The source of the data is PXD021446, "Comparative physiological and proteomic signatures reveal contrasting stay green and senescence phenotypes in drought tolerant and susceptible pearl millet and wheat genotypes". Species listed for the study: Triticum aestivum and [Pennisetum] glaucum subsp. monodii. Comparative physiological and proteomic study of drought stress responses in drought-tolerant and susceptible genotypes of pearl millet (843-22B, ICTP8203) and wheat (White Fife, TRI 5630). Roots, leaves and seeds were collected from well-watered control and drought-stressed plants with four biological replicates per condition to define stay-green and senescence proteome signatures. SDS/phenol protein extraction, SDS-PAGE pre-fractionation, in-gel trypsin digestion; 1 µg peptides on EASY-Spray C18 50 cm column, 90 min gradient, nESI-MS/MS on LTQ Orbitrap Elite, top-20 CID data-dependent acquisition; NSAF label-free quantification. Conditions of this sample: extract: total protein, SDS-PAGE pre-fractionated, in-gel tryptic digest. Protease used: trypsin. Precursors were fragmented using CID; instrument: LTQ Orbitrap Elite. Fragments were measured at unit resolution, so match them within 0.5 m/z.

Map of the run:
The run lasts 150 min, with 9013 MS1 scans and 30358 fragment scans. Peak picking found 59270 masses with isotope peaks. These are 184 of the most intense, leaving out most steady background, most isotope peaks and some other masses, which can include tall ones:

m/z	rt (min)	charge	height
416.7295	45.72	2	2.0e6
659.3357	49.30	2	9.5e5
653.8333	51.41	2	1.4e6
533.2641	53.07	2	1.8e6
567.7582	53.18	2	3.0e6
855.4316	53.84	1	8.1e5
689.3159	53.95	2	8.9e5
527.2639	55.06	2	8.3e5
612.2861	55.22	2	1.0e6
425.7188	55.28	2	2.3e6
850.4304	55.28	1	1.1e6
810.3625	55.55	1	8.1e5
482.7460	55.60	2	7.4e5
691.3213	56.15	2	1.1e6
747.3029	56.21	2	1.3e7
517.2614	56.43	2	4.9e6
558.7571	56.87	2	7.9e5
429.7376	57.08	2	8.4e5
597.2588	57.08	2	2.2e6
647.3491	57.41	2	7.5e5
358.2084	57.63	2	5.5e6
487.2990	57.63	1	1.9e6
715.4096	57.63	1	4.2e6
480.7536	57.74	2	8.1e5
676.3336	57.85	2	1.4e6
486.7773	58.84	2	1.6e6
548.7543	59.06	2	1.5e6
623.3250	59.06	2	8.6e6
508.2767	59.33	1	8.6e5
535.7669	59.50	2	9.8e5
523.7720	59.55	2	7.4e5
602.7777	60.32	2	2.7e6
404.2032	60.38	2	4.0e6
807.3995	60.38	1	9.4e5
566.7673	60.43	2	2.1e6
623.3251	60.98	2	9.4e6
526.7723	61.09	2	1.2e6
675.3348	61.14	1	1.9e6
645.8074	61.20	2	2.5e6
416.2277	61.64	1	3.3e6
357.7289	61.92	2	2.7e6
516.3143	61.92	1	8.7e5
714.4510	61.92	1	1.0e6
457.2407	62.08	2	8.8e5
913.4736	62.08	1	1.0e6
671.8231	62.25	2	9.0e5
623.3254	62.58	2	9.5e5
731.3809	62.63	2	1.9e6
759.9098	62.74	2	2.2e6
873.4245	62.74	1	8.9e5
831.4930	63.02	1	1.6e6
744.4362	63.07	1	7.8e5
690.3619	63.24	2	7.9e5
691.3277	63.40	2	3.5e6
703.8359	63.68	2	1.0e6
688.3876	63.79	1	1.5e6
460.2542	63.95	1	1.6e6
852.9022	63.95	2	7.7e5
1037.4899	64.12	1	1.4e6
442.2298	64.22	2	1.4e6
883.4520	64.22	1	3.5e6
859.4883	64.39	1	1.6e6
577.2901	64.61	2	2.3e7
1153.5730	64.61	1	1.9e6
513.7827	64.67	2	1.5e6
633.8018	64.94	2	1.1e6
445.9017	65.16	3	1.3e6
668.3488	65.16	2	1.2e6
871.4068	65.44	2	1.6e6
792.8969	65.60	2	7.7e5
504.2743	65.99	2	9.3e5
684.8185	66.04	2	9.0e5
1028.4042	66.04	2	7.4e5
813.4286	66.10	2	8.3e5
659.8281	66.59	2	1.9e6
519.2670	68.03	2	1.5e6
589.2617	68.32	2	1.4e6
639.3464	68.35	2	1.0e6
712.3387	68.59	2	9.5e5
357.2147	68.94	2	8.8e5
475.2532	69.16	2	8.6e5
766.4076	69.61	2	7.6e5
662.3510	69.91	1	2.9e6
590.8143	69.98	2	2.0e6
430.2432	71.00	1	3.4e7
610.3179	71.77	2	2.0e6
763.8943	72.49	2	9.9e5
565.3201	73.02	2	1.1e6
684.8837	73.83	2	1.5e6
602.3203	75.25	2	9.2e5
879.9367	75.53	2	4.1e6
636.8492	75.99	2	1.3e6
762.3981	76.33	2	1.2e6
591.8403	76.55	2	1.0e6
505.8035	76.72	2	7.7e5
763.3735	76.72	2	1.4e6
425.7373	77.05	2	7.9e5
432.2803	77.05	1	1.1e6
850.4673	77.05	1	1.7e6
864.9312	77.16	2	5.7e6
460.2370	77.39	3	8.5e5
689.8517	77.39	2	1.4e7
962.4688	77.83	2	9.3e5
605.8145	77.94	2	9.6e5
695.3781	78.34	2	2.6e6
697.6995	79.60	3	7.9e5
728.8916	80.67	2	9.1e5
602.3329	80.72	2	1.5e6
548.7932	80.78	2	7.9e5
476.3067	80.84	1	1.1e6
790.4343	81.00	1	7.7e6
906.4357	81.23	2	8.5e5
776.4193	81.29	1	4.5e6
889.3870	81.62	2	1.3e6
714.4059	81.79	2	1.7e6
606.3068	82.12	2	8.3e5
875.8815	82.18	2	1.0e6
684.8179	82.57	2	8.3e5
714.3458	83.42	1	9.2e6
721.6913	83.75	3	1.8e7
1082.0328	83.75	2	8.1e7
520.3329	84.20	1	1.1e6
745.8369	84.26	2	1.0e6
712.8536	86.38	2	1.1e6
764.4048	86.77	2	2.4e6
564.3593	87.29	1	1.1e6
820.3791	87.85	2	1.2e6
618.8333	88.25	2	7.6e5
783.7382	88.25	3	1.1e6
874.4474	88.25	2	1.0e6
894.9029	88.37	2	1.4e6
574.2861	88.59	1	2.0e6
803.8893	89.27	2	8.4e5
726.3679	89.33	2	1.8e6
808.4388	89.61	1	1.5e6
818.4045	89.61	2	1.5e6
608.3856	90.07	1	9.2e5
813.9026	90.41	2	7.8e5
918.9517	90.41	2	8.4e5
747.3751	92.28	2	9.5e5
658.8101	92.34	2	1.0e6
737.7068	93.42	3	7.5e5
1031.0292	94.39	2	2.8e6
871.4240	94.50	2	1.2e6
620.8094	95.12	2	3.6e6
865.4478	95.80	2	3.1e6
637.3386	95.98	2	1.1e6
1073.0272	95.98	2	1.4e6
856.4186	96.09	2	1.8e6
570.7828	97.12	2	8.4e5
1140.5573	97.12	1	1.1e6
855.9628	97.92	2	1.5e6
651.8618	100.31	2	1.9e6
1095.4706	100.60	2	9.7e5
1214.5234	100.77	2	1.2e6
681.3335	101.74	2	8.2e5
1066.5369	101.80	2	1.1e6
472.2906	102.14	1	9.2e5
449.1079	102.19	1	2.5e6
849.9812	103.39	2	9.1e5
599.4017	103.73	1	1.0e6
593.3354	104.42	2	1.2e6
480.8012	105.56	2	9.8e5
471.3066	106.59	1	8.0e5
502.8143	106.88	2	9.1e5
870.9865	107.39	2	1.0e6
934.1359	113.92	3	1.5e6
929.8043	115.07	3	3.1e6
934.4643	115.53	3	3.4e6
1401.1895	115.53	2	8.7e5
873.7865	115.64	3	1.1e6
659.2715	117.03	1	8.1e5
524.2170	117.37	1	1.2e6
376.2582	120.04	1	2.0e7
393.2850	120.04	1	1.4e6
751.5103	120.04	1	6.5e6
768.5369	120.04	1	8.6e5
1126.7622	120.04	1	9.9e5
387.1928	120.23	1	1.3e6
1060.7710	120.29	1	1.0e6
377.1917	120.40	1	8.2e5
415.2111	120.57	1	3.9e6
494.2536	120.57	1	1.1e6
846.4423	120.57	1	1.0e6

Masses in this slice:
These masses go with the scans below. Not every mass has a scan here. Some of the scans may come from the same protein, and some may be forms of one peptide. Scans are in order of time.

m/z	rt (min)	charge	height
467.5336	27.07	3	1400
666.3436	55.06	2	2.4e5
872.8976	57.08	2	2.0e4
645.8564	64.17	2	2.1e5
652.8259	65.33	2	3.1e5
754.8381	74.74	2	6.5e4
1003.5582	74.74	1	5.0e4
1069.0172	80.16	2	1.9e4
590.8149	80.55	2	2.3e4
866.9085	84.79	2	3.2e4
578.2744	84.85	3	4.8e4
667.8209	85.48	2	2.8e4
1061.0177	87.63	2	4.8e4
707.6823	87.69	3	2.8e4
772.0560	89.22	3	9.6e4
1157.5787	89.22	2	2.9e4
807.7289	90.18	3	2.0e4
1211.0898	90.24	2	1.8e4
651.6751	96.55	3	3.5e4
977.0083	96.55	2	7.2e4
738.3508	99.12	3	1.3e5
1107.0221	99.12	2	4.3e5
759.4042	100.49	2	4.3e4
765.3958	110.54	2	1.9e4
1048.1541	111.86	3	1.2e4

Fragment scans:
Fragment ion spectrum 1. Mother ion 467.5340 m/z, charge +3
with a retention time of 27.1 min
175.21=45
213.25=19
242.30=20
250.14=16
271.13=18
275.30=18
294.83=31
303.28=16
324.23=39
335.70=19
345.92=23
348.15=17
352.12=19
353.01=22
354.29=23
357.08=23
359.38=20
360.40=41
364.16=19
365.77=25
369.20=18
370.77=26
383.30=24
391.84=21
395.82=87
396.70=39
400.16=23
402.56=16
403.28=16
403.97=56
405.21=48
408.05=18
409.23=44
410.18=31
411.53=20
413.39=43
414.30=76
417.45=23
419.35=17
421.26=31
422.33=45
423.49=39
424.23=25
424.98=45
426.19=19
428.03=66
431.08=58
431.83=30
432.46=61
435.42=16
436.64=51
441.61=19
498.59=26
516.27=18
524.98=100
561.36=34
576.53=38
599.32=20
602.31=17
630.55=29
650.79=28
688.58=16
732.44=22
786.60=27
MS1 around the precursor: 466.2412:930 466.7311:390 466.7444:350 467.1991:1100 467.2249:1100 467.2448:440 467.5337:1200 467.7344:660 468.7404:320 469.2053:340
Call: not identified

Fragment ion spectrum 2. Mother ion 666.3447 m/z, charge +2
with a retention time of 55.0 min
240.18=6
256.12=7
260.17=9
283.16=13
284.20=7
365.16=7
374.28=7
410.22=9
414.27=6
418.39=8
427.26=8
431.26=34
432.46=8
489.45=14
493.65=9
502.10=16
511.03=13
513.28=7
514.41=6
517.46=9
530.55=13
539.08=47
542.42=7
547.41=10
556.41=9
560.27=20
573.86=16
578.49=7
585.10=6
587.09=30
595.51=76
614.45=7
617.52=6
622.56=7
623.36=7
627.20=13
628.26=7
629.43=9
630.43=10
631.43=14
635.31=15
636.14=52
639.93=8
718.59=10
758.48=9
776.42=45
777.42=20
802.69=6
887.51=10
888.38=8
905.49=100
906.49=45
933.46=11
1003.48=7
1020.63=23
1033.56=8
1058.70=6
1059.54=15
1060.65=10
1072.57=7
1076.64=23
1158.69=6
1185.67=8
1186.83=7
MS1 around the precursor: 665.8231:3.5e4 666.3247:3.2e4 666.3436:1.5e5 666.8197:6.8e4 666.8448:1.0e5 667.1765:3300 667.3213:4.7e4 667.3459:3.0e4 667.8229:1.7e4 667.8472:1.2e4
Call: AAIK(carb)EESEGNLK [90%]
Fragment assignments: 256.12 (b3), 260.17 (y2), 374.28 (y3), 410.22 (b4-NH3), 414.27 (y4-NH3), 427.26 (b4), 431.26 (y4), 539.08 (y9^2+), 542.42 (y5-H2O), 556.41 (b5), 560.27 (y5), 595.51 (y10^2+), 629.43 (y6-H2O), 758.48 (y7-H2O), 776.42 (y7), 777.42 (y7 M+1), 887.51 (y8-H2O), 905.49 (y8), 906.49 (y8 M+1), 1059.54 (y9-NH3), 1060.65 (y9-NH3 M+1), 1072.57 (b10), 1076.64 (y9), 1185.67 (b11), 1186.83 (b11 M+1)

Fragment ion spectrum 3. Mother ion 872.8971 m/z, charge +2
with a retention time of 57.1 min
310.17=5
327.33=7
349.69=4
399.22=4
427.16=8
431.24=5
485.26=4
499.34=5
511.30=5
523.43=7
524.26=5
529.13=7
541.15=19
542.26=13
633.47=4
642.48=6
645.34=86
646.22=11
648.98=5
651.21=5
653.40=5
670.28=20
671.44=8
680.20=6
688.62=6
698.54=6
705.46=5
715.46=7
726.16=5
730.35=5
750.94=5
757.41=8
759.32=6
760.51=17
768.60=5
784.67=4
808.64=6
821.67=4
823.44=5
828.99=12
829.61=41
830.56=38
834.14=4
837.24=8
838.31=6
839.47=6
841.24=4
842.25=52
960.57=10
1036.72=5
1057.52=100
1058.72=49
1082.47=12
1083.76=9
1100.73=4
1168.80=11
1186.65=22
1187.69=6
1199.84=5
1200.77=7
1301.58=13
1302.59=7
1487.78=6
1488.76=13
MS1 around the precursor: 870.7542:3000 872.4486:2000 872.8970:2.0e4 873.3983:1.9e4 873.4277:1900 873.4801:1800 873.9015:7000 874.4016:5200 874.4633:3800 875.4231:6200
Call: QESVDEPVTDPQSGEK [99%]
Fragment assignments: 427.16 (b4-NH3), 431.24 (y8^2+), 541.15 (b5-H2O), 645.34 (y6), 646.22 (y6 M+1), 670.28 (b6-H2O), 671.44 (b6-H2O M+1), 757.41 (a7), 760.51 (y7), 960.57 (y9), 1057.52 (y10), 1058.72 (y10 M+1), 1082.47 (b10-H2O), 1186.65 (y11), 1187.69 (y11 M+1), 1301.58 (y12), 1302.59 (y12 M+1), 1487.78 (y14)

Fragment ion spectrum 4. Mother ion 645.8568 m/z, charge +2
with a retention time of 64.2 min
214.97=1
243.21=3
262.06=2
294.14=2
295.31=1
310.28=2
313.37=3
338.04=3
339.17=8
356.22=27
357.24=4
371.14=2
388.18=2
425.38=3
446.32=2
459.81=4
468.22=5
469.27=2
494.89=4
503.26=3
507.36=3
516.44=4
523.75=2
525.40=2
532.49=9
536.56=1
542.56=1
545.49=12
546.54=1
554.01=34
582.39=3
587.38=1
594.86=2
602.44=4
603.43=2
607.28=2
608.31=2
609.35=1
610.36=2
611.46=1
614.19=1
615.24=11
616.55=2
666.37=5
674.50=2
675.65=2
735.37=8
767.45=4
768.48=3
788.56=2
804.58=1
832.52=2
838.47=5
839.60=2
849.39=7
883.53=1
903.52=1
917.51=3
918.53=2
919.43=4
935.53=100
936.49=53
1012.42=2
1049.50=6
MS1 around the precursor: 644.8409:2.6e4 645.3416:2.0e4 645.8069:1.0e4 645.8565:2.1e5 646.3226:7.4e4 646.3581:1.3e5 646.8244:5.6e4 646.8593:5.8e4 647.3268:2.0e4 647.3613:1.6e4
Call: LAK(carb)PATYDQIK [85%]
Fragment assignments: 243.21 (y2-NH3), 339.17 (b3-NH3), 356.22 (b3), 357.24 (b3 M+1), 388.18 (y3), 425.38 (a4), 468.22 (y8^2+), 503.26 (y4), 507.36 (b5-NH3), 554.01 (y9^2+), 666.37 (y5), 767.45 (y6), 768.48 (y6 M+1), 838.47 (y7), 839.60 (y7 M+1), 903.52 (b8), 917.51 (y8-H2O), 935.53 (y8), 936.49 (y8 M+1)

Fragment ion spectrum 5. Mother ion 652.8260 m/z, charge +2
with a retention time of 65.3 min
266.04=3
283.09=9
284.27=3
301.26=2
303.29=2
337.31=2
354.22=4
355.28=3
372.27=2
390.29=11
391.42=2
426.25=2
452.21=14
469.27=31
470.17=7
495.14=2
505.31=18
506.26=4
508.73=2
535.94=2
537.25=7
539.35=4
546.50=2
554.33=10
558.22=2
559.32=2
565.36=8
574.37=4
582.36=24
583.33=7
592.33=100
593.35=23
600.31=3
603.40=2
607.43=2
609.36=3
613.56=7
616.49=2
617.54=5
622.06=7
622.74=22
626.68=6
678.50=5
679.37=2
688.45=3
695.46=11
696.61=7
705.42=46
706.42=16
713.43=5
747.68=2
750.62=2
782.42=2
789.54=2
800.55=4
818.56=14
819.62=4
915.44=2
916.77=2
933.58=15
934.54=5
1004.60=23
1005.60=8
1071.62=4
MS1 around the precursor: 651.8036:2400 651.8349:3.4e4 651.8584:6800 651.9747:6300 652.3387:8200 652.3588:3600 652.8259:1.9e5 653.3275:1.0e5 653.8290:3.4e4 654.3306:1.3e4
Call: EK(carb)ADLLSDSQR [90%]
Fragment assignments: 283.09 (b2-H2O), 301.26 (b2), 303.29 (y2), 354.22 (b3-H2O), 390.29 (y3), 391.42 (y3 M+1), 469.27 (b4-H2O), 505.31 (y4), 506.26 (y4 M+1), 574.37 (y5-H2O), 582.36 (b5-H2O), 592.33 (y5), 593.35 (y5 M+1), 600.31 (b5), 688.45 (y6-NH3), 695.46 (b6-H2O), 705.42 (y6), 706.42 (y6 M+1), 713.43 (b6), 782.42 (b7-H2O), 818.56 (y7), 819.62 (y7 M+1), 933.58 (y8), 934.54 (y8 M+1), 1004.60 (y9), 1005.60 (y9 M+1)

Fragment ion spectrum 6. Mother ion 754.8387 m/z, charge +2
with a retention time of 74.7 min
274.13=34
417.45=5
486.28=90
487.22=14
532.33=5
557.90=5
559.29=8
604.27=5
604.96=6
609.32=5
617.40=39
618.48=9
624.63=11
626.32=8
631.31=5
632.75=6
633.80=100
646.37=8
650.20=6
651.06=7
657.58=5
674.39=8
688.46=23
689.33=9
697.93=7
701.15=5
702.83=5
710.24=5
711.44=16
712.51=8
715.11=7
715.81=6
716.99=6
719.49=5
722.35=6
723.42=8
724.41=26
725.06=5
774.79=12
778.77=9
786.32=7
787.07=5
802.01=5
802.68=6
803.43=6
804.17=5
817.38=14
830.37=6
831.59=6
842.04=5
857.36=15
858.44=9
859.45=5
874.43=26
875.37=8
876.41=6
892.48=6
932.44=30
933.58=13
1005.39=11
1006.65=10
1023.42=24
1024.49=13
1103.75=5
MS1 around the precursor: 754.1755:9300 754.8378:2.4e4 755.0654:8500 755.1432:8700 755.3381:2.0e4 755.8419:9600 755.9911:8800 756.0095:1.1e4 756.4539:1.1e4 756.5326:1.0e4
Call: EEFK(carb)DEAMPDVR [90%]
Fragment assignments: 274.13 (y2), 486.28 (y4), 487.22 (y4 M+1), 559.29 (b4-H2O), 617.40 (y5), 618.48 (y5 M+1), 674.39 (b5-H2O), 688.46 (y6), 689.33 (y6 M+1), 803.43 (b6-H2O), 817.38 (y7), 874.43 (b7-H2O), 892.48 (b7), 932.44 (y8), 933.58 (y8 M+1), 1005.39 (b8-H2O), 1023.42 (b8), 1024.49 (b8 M+1)

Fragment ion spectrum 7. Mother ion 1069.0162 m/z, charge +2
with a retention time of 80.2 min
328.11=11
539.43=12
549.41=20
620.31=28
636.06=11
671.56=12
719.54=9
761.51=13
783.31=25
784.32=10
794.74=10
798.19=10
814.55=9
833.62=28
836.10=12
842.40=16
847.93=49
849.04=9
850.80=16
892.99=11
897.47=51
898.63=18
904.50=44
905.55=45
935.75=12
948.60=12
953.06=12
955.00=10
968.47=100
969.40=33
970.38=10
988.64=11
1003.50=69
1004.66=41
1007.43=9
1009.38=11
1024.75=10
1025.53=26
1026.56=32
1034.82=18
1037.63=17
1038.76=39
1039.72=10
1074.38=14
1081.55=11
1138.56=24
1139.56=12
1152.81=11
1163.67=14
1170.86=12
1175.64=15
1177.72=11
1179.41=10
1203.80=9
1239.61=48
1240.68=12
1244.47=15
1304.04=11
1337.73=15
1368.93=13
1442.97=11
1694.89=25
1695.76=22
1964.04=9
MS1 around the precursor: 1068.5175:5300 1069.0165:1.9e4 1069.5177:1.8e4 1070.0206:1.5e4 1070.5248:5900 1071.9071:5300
Call: ITIDPDDQTAVANYAQVM(ox)R [99%]
Fragment assignments: 328.11 (b3), 549.41 (y4), 620.31 (y5), 783.31 (y6), 784.32 (y6 M+1), 847.93 (y15^2+), 897.47 (y7), 898.63 (y7 M+1), 905.55 (y16^2+), 953.06 (y17-H2O^2+), 968.47 (y8), 969.40 (y8 M+1), 1003.50 (y18-H2O^2+), 1138.56 (y10), 1139.56 (y10 M+1), 1239.61 (y11), 1337.73 (b13-NH3), 1694.89 (y15), 1695.76 (y15 M+1)

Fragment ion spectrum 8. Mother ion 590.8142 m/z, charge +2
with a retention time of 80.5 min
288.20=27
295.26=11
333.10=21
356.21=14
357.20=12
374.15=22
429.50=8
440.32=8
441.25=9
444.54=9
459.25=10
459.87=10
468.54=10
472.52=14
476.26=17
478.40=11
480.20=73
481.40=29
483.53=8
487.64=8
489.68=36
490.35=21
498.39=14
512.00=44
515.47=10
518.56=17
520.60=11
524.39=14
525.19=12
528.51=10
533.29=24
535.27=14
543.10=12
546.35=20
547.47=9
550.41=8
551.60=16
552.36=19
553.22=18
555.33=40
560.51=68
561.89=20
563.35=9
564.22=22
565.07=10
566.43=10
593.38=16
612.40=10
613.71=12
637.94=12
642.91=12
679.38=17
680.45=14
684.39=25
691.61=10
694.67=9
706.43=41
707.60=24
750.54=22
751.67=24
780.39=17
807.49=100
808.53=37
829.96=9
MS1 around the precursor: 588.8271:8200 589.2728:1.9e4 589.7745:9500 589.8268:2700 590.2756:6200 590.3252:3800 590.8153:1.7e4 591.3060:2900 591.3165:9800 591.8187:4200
Call: DSK(carb)TLLFGEK [90%]
Fragment assignments: 333.10 (y3), 356.21 (b3-H2O), 374.15 (b3), 480.20 (y4), 489.68 (y8^2+), 593.38 (y5), 684.39 (b6-NH3), 706.43 (y6), 707.60 (y6 M+1), 807.49 (y7), 808.53 (y7 M+1)

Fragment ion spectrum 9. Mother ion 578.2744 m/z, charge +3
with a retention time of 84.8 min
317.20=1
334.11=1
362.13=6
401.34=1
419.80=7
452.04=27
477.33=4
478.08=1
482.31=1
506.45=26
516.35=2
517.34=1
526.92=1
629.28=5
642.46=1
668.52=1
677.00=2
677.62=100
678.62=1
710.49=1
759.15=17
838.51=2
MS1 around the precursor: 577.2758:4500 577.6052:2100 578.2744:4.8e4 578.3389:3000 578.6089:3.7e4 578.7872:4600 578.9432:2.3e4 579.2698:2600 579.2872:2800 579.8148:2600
Call: DTYPFGVDPVWHGSR [90%]
Fragment assignments: 362.13 (b3-H2O), 452.04 (y12^3+), 506.45 (y13^3+), 629.28 (y11^2+), 677.62 (y12^2+), 759.15 (y13^2+), 838.51 (y7)

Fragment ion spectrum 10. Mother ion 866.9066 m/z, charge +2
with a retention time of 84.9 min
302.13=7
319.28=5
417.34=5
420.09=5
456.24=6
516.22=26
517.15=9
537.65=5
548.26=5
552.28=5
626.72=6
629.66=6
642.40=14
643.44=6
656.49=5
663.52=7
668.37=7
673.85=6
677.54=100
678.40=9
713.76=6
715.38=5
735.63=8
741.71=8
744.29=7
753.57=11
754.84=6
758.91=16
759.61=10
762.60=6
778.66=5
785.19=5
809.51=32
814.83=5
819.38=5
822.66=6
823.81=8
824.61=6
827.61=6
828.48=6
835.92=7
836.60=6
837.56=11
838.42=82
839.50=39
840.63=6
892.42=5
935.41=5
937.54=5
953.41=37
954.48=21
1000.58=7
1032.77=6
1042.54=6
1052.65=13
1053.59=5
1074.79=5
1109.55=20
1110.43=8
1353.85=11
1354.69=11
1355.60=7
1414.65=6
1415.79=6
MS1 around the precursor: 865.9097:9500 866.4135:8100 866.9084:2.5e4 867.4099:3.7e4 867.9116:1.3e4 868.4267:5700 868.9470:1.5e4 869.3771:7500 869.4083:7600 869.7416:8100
The same neutral mass as scan 9, at another charge and at about the same time. Recurring here: that scan's y7, y12^2+ and y13^2+.
Call: DTYPFGVDPVWHGSR [99%]
Fragment assignments: 302.13 (y3-NH3), 319.28 (y3), 456.24 (y4), 642.40 (y5), 643.44 (y5 M+1), 663.52 (b6-H2O), 677.54 (y12^2+), 741.71 (y6), 758.91 (y13^2+), 809.51 (y14^2+), 838.42 (y7), 839.50 (y7 M+1), 935.41 (y8-H2O), 953.41 (y8), 954.48 (y8 M+1), 1052.65 (y9), 1053.59 (y9 M+1), 1109.55 (y10), 1110.43 (y10 M+1), 1353.85 (y12), 1354.69 (y12 M+1), 1414.65 (b12), 1415.79 (b12 M+1)

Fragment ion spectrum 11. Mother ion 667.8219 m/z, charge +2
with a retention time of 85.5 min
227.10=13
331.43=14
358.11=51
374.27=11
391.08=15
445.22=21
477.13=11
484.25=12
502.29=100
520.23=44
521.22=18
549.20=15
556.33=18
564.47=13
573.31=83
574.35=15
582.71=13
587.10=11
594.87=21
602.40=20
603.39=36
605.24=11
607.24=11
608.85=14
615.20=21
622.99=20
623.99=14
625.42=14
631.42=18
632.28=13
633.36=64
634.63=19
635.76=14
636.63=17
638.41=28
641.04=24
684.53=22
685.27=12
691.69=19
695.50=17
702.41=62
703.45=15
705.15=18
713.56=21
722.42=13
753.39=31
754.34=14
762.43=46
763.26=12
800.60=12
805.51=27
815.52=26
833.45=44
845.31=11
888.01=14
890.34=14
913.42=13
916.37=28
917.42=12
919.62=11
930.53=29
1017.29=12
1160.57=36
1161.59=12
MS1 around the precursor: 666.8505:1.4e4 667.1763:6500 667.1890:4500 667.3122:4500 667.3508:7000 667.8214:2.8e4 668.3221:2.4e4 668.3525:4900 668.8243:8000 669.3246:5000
Call: (ac)-SFQDLEAGNGVR [99%]
Fragment assignments: 445.22 (y4), 484.25 (y5-H2O), 502.29 (y5), 520.23 (b4), 521.22 (b4 M+1), 556.33 (y6-NH3), 573.31 (y6), 574.35 (y6 M+1), 603.39 (y11^2+), 633.36 (b5), 702.41 (y7), 703.45 (y7 M+1), 762.43 (b6), 763.26 (b6 M+1), 815.52 (y8), 833.45 (b7), 930.53 (y9), 1160.57 (b11), 1161.59 (b11 M+1)

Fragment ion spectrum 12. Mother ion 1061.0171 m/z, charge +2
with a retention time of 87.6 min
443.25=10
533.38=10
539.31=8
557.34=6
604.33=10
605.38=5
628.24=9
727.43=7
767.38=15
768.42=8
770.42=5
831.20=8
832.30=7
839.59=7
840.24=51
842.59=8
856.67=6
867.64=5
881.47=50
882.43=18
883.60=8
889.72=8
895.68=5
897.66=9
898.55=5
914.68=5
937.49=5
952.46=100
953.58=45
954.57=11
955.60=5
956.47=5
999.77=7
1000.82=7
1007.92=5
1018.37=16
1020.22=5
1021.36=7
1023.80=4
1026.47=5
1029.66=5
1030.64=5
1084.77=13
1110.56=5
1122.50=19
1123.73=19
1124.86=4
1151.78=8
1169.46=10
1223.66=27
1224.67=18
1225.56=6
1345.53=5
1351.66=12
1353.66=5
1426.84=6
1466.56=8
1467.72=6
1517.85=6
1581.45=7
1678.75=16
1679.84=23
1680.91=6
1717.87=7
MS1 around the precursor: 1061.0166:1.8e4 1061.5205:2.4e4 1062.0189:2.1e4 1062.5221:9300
Against scan 7, the neutral mass is about 16.00 Da lighter. Shifted by that mass: scan 7's y4 to 533.38, y5 to 604.33, y6 to 767.38, y7 to 881.47, y8 to 952.46.
Call: ITIDPDDQTAVANYAQVMR [99%]
Fragment assignments: 443.25 (b4), 533.38 (y4), 604.33 (y5), 605.38 (y5 M+1), 767.38 (y6), 768.42 (y6 M+1), 770.42 (b7), 840.24 (y15^2+), 881.47 (y7), 882.43 (y7 M+1), 897.66 (y16^2+), 952.46 (y8), 953.58 (y8 M+1), 1122.50 (y10), 1169.46 (b11), 1223.66 (y11), 1224.67 (y11 M+1), 1351.66 (y12), 1466.56 (y13), 1467.72 (y13 M+1), 1517.85 (b14), 1678.75 (y15)

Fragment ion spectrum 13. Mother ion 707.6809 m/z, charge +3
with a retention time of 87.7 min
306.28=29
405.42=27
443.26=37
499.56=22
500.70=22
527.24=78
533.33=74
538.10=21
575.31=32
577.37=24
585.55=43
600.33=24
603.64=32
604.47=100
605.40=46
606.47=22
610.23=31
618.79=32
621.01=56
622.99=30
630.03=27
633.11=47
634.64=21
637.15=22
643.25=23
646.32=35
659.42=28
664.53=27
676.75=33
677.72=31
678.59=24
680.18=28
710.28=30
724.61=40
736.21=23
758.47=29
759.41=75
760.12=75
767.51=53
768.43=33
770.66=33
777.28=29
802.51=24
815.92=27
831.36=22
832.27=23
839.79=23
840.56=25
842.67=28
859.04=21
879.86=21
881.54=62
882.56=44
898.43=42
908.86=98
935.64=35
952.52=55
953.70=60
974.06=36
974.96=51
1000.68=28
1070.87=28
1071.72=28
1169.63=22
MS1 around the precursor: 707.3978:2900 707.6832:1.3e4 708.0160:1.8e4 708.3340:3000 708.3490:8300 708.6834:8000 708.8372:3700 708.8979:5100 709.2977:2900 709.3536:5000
The same neutral mass as scan 12, in a different charge state and at about the same time. Recurring here: that scan's b4, b11, y4, y5, y6, y7, y8 and y15^2+.
Call: ITIDPDDQTAVANYAQVMR [99%]
Fragment assignments: 306.28 (y2), 405.42 (y3), 443.26 (b4), 500.70 (b9^2+), 533.33 (y4), 585.55 (b11^2+), 604.47 (y5), 605.40 (y5 M+1), 621.01 (b12^2+), 676.75 (y12^2+), 759.41 (b14^2+), 767.51 (y6), 768.43 (y6 M+1), 839.79 (y15^2+), 859.04 (b16^2+), 881.54 (y7), 882.56 (y7 M+1), 898.43 (b8), 908.86 (b17^2+), 952.52 (y8), 974.06 (b18^2+), 1169.63 (b11)

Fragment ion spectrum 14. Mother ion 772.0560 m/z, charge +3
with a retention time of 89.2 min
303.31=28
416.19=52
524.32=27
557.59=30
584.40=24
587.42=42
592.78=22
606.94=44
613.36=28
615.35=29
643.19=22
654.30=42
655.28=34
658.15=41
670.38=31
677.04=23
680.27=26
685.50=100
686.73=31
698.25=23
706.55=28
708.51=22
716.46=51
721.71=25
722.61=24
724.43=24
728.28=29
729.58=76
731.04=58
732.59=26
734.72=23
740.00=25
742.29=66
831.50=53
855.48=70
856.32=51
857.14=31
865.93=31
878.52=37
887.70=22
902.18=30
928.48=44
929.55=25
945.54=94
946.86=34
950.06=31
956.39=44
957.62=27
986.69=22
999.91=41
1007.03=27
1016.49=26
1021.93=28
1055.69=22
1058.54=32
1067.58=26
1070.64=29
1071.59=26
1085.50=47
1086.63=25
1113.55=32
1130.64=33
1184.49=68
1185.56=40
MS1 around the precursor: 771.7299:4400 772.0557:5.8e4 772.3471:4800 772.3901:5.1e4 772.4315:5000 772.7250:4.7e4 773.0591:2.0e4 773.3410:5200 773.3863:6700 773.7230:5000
Call: LGELEAELTEVNANDEK(carb)LQR [90%]
Fragment assignments: 303.31 (y2), 416.19 (y3), 524.32 (b5-H2O), 587.42 (y4), 592.78 (b11^2+), 613.36 (b6), 615.35 (y10^2+), 680.27 (y11^2+), 685.50 (b13^2+), 716.46 (y5), 724.43 (b7-H2O), 734.72 (y19^3+), 742.29 (b7 or b14^2+), 831.50 (y6), 855.48 (b8), 945.54 (y7), 950.06 (b17^2+), 956.39 (b9), 1016.49 (y8), 1067.58 (b10-H2O), 1070.64 (b19^2+), 1085.50 (b10), 1086.63 (b10 M+1), 1130.64 (y9), 1184.49 (b11), 1185.56 (b11 M+1)

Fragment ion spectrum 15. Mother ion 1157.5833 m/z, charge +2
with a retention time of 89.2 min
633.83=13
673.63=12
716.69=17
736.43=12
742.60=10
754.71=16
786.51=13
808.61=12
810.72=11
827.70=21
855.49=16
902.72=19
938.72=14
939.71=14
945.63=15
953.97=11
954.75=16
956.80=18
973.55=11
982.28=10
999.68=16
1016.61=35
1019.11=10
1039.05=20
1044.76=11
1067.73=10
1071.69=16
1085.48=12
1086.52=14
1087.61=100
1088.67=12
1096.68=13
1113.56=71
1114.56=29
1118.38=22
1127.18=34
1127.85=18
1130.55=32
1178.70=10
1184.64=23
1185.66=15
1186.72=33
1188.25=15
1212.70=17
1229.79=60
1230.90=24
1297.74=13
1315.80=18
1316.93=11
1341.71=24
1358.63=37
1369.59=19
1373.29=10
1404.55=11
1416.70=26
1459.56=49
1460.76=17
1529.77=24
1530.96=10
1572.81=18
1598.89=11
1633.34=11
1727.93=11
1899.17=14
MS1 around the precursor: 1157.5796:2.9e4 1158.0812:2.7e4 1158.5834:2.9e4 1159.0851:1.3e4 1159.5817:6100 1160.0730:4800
Same neutral mass as scan 14, at another charge and at about the same time. The peaks in common include that scan's b8, b10, b11, y7, y8 and y9.
Call: LGELEAELTEVNANDEK(carb)LQR [90%]
Fragment assignments: 742.60 (b7), 855.49 (b8), 945.63 (y7), 1016.61 (y8), 1085.48 (b10), 1113.56 (y9-NH3), 1114.56 (y9-NH3 M+1), 1130.55 (y9), 1184.64 (b11), 1185.66 (b11 M+1), 1212.70 (y10-NH3), 1229.79 (y10), 1230.90 (y10 M+1), 1341.71 (y11-NH3 or a13), 1358.63 (y11), 1369.59 (b13), 1459.56 (y12), 1572.81 (y13), 1598.89 (b15), 1727.93 (b16)

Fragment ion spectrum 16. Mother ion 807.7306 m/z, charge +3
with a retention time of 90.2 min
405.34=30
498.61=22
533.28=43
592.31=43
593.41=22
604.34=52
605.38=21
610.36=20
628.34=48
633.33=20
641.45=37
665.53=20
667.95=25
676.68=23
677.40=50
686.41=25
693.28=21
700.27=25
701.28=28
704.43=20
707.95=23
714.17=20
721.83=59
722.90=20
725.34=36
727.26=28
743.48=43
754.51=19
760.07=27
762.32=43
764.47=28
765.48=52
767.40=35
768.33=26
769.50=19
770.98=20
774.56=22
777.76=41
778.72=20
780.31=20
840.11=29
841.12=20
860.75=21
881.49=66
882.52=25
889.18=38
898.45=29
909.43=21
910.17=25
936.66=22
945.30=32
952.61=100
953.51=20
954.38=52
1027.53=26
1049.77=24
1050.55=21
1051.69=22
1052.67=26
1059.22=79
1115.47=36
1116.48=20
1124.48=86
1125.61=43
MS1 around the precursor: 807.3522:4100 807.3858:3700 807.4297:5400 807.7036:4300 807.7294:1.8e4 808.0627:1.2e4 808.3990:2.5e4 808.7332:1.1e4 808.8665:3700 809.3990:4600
Against scan 13, the neutral mass is about 300.15 Da heavier. The peaks in common include scan 13's y3, y4, y5, y6, y7, y8 and y15^2+. Shifted by that mass, divided by the ion's charge: scan 13's b4 to 743.48 (b6 here), b12^2+ to 770.98 (b14^2+ here), b14^2+ to 909.43 (b16^2+ here).
Call: (carb)-EKITIDPDDQTAVANYAQVMR [55%]; alternatively EK(carb)ITIDPDDQTAVANYAQVMR [30%]
Fragment assignments under the best match: 405.34 (y3), 533.28 (y4), 604.34 (y5), 605.38 (y5 M+1), 610.36 (b5-H2O), 628.34 (b5), 743.48 (b6), 767.40 (y6), 770.98 (b14^2+), 840.11 (y15^2+), 881.49 (y7), 882.52 (y7 M+1), 909.43 (b16^2+), 945.30 (b17^2+), 952.61 (y8), 953.51 (y8 M+1), 954.38 (y17^2+), 1051.69 (y9)

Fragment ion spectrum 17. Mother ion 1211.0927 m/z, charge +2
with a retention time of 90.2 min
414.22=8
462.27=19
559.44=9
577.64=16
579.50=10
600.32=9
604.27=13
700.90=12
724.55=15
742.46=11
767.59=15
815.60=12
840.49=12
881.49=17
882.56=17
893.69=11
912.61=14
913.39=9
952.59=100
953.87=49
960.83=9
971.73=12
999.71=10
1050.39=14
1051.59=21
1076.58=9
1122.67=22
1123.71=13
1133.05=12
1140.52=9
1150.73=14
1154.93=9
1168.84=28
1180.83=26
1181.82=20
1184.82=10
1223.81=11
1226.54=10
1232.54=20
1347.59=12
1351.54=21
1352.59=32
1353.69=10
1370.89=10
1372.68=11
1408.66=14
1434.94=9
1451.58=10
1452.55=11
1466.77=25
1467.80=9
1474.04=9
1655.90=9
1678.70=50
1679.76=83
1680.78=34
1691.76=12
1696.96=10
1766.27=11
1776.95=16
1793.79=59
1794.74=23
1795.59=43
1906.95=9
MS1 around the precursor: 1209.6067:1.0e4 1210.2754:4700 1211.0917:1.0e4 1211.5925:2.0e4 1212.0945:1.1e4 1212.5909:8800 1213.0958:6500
Compared with scan 13, the neutral mass is about 300.15 Da heavier. The peaks in common include that scan's y5, y6, y7 and y8.
Call: EK(carb)ITIDPDDQTAVANYAQVMR [85%]
Fragment assignments: 414.22 (b3), 604.27 (y5), 767.59 (y6), 840.49 (b7), 881.49 (y7), 952.59 (y8), 953.87 (y17^2+), 1051.59 (y9), 1122.67 (y10), 1123.71 (y10 M+1), 1223.81 (y11), 1351.54 (y12), 1352.59 (b12-H2O), 1370.89 (b12), 1466.77 (y13), 1467.80 (y13 M+1), 1678.70 (y15), 1793.79 (y16), 1794.74 (y16 M+1), 1906.95 (y17)

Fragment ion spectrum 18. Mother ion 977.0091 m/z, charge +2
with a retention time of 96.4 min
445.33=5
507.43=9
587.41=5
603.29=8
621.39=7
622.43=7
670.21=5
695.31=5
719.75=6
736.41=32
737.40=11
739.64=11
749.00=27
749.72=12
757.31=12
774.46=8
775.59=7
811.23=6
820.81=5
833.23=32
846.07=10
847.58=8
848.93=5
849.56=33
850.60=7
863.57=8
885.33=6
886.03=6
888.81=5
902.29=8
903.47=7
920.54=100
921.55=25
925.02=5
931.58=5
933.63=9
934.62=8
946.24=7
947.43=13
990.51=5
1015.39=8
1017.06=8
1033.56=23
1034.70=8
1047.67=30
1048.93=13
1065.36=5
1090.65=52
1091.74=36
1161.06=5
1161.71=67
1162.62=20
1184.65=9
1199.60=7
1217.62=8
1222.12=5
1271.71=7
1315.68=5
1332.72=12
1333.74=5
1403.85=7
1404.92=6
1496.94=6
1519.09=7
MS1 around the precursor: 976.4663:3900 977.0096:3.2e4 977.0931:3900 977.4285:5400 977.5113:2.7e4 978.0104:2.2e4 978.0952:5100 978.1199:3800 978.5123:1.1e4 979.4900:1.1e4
Call: SSIFDAK(carb)AGIALNDNFVK [90%]
Fragment assignments: 507.43 (y4), 603.29 (b6-H2O), 621.39 (b6), 622.43 (y5), 736.41 (y6), 737.40 (y6 M+1), 774.46 (b7-H2O), 833.23 (y15^2+), 849.56 (y7), 850.60 (y7 M+1), 863.57 (b8), 920.54 (y8 or b9), 933.63 (y17^2+), 1033.56 (b10 or y9), 1090.65 (y10), 1091.74 (y10 M+1), 1161.71 (y11), 1162.62 (y11 M+1), 1199.60 (b12-H2O), 1217.62 (b12), 1315.68 (y12-NH3), 1332.72 (y12), 1333.74 (y12 M+1), 1403.85 (y13), 1404.92 (y13 M+1)

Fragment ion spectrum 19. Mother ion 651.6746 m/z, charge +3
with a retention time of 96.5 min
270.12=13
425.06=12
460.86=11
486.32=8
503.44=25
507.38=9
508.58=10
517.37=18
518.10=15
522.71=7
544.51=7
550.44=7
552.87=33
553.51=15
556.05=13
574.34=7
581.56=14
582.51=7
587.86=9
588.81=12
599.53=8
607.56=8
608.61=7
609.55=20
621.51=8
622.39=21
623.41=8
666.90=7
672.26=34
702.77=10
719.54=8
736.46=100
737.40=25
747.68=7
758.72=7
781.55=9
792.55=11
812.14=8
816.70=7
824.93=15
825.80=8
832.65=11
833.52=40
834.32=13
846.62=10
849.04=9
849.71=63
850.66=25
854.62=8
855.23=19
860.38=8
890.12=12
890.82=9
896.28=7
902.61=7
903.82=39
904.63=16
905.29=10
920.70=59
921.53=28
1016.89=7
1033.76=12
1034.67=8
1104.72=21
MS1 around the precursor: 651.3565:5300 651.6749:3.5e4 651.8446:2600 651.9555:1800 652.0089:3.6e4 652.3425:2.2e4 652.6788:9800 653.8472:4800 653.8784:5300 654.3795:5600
The same neutral mass as scan 18, in a different charge state and at about the same time. Shared peaks include scan 18's b6, y4, y5, y6, y7 and y15^2+.
Call: SSIFDAK(carb)AGIALNDNFVK [75%]
Fragment assignments: 460.86 (b9^2+ or y8^2+), 507.38 (y4), 508.58 (b10-H2O^2+ or y9-H2O^2+), 517.37 (b10^2+ or y9^2+), 550.44 (b5), 552.87 (b11^2+), 581.56 (y11^2+), 609.55 (b12^2+), 621.51 (b6), 622.39 (y5), 623.41 (y5 M+1), 702.77 (y13^2+), 719.54 (y6-NH3), 736.46 (y6), 737.40 (y6 M+1), 792.55 (b7), 832.65 (y7-NH3), 833.52 (y15^2+), 846.62 (b8-NH3), 849.71 (y7), 850.66 (y7 M+1), 854.62 (b16^2+), 890.12 (y16^2+), 920.70 (y8), 921.53 (y8 M+1), 1033.76 (y9 or b10), 1104.72 (b11)

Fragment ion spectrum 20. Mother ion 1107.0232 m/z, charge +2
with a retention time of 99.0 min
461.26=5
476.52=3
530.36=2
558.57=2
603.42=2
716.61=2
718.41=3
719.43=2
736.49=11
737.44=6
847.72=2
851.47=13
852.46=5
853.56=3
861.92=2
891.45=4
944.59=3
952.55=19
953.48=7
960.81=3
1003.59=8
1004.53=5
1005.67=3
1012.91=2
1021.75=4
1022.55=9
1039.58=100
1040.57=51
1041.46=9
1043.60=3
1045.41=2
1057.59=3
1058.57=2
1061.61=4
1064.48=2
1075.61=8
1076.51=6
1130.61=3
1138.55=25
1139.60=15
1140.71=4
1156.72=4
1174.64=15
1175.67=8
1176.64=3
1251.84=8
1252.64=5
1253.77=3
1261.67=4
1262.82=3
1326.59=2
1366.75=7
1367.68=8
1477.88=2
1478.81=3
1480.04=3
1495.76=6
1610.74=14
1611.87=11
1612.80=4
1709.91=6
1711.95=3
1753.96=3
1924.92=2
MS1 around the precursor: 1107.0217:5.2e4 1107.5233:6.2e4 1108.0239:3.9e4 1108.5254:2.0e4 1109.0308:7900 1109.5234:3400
Call: GILGYVDEDLVSTDFQGDNR [99%]
Fragment assignments: 461.26 (y4), 476.52 (a5), 603.42 (b6), 736.49 (y6), 737.44 (y6 M+1), 851.47 (y7), 852.46 (y7 M+1), 944.59 (b9-H2O), 952.55 (y8), 953.48 (y8 M+1), 1039.58 (y9), 1040.57 (y9 M+1), 1057.59 (b10-H2O), 1058.57 (b10-H2O M+1), 1075.61 (b10), 1076.51 (b10 M+1), 1138.55 (y10), 1139.60 (y10 M+1), 1156.72 (b11-H2O), 1174.64 (b11), 1175.67 (b11 M+1), 1251.84 (y11), 1252.64 (y11 M+1), 1261.67 (b12), 1262.82 (b12 M+1), 1366.75 (y12), 1477.88 (b14), 1478.81 (y13-NH3), 1495.76 (y13), 1610.74 (y14), 1611.87 (y14 M+1), 1709.91 (y15), 1924.92 (b18)

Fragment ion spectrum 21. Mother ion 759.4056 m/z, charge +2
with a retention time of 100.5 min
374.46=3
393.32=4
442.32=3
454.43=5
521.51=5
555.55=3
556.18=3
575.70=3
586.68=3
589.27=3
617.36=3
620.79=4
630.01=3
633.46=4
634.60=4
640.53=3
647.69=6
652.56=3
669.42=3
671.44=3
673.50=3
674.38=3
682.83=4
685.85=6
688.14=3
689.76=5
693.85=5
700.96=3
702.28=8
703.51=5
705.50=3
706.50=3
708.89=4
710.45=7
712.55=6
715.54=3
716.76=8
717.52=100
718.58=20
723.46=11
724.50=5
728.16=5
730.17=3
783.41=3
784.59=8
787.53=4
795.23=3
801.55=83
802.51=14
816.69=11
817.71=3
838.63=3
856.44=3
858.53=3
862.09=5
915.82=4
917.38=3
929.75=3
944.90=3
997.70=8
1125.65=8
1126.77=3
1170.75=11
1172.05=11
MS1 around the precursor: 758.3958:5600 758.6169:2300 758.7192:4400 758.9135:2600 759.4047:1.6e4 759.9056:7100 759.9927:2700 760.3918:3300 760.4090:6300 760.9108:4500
Call: DTLMAGQVLAAVGGSK [30%]
Fragment assignments: 702.28 (y15^2+ or y8), 717.52 (b7), 718.58 (b7 M+1), 784.59 (y9-NH3), 801.55 (y9), 802.51 (y9 M+1), 816.69 (b8), 817.71 (b8 M+1), 1170.75 (b12)

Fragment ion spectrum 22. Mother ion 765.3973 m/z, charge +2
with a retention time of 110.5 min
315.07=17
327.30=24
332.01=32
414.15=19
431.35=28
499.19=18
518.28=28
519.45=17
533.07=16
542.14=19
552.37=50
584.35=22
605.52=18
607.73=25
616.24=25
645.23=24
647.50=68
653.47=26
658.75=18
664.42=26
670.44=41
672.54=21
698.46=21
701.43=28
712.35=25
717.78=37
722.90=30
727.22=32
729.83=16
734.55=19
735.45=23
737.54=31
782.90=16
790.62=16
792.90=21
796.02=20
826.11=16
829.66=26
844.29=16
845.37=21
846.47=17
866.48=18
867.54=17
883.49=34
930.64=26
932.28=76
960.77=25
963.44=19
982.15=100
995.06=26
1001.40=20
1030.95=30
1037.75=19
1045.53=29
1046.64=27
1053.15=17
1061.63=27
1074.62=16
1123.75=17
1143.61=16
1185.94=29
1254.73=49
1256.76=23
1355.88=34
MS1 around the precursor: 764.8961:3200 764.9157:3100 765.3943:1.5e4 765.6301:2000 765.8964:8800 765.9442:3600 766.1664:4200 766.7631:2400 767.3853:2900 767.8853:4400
Call: (ac)-AAAAATADVVEELTR [60%]
Fragment assignments: 327.30 (b4), 499.19 (b6), 518.28 (y4), 552.37 (b7-H2O), 647.50 (y5), 845.37 (y7), 883.49 (b10), 960.77 (y8), 1123.75 (b12-H2O), 1254.73 (b13), 1256.76 (y12-H2O), 1355.88 (b14)

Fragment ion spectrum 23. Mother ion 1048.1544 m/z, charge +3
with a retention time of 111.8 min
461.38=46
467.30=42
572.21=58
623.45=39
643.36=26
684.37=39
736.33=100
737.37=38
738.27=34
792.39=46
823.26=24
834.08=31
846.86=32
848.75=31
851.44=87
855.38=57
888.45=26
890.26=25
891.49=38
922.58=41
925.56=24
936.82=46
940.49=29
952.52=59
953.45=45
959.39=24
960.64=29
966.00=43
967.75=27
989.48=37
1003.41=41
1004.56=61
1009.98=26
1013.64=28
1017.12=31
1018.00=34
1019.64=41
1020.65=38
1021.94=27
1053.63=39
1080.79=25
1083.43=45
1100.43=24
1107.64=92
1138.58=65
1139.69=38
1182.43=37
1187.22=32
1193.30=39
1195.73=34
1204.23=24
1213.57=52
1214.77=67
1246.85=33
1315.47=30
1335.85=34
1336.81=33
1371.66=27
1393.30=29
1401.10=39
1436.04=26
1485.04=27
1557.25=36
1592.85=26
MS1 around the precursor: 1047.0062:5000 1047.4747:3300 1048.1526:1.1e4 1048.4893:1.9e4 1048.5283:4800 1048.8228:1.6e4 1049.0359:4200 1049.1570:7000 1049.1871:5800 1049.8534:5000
Call: EESEGNLK(carb)GILGYVDEDLVSTDFQGDNR [35%]
Fragment assignments: 461.38 (y4), 736.33 (y6), 737.37 (y6 M+1), 851.44 (y7), 855.38 (y15^2+), 890.26 (y24^3+), 936.82 (y16^2+), 952.52 (y8), 953.45 (y8 M+1), 1003.41 (b18^2+), 1021.94 (y18^2+), 1100.43 (b10), 1138.58 (y10), 1139.69 (y10 M+1), 1204.23 (b22^2+), 1213.57 (b11), 1485.04 (b27^2+)

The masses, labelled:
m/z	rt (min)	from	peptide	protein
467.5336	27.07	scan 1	unlabelled	-
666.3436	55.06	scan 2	AAIK(carb)EESEGNLK	GAPC6
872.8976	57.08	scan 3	QESVDEPVTDPQSGEK	V-type proton ATPase subunit a (A0A9R1GME8)
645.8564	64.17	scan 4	LAK(carb)PATYDQIK	GAPC6
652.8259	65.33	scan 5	EK(carb)ADLLSDSQR	Mitochondrial ATP synthase (A0A3B6QAJ9)
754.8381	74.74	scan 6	EEFK(carb)DEAMPDVR	Mitochondrial ATP synthase (A0A3B6QAJ9)
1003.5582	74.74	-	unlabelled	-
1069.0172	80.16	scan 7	ITIDPDDQTAVANYAQVM(ox)R	Mitochondrial ATP synthase (A0A3B6QAJ9)
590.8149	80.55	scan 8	DSK(carb)TLLFGEK	GAPC6
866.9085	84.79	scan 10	DTYPFGVDPVWHGSR	V-type proton ATPase subunit a (A0A9R1GME8)
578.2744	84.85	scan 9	DTYPFGVDPVWHGSR	V-type proton ATPase subunit a (A0A9R1GME8)
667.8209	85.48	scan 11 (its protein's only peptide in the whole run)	(ac)-SFQDLEAGNGVR	t-SNARE coiled-coil homology domain-containing protein (A0A3B6EI53) (rests on one peptide)
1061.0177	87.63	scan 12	ITIDPDDQTAVANYAQVMR	Mitochondrial ATP synthase (A0A3B6QAJ9)
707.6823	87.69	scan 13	ITIDPDDQTAVANYAQVMR	Mitochondrial ATP synthase (A0A3B6QAJ9)
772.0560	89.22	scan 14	LGELEAELTEVNANDEK(carb)LQR	V-type proton ATPase subunit a (A0A9R1GME8)
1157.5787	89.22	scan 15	LGELEAELTEVNANDEK(carb)LQR	V-type proton ATPase subunit a (A0A9R1GME8)
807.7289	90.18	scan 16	(carb)-EKITIDPDDQTAVANYAQVMR (site uncertain)	Mitochondrial ATP synthase (A0A3B6QAJ9)
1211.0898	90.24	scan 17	EK(carb)ITIDPDDQTAVANYAQVMR	Mitochondrial ATP synthase (A0A3B6QAJ9)
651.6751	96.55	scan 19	SSIFDAK(carb)AGIALNDNFVK (uncertain)	GAPC6, if the peptide is right
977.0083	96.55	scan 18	SSIFDAK(carb)AGIALNDNFVK	GAPC6
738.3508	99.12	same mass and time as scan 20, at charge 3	GILGYVDEDLVSTDFQGDNR	GAPC6
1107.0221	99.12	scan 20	GILGYVDEDLVSTDFQGDNR	GAPC6
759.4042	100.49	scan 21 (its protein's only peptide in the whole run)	DTLMAGQVLAAVGGSK (only a guess)	Receptor-like serine/threonine-protein kinase (A0A9R1I0Z3), if the peptide is right (rests on one peptide)
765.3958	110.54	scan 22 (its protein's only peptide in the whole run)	(ac)-AAAAATADVVEELTR (uncertain)	Uncharacterized protein (A0A9R1DCL6), if the peptide is right (rests on one peptide)
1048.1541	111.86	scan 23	EESEGNLK(carb)GILGYVDEDLVSTDFQGDNR (only a guess)	GAPC6, if the peptide is right

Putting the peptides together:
- Scans 2, 4, 8, 18 and 20: 5 peptides of Glyceraldehyde-3-phosphate dehydrogenase (GAPC6, A0A3B6PM88, Triticum aestivum). These scans cover residues 86-95 and 272-332 of its 358 residues. Scans 19 and 23 may belong here too.
- Scans 3, 9, 10, 14 and 15: 3 peptides of V-type proton ATPase subunit a (CFC21_058198, A0A9R1GME8, Triticum aestivum). These scans cover residues 108-127, 220-235 and 520-534 of its 827 residues.
- Scans 5, 6, 7, 12, 13, 16 and 17: 4 peptides of Mitochondrial ATP synthase (LOC543158, A0A3B6QAJ9, Triticum aestivum). These scans cover residues 66-86, 90-100 and 219-230 of its 238 residues.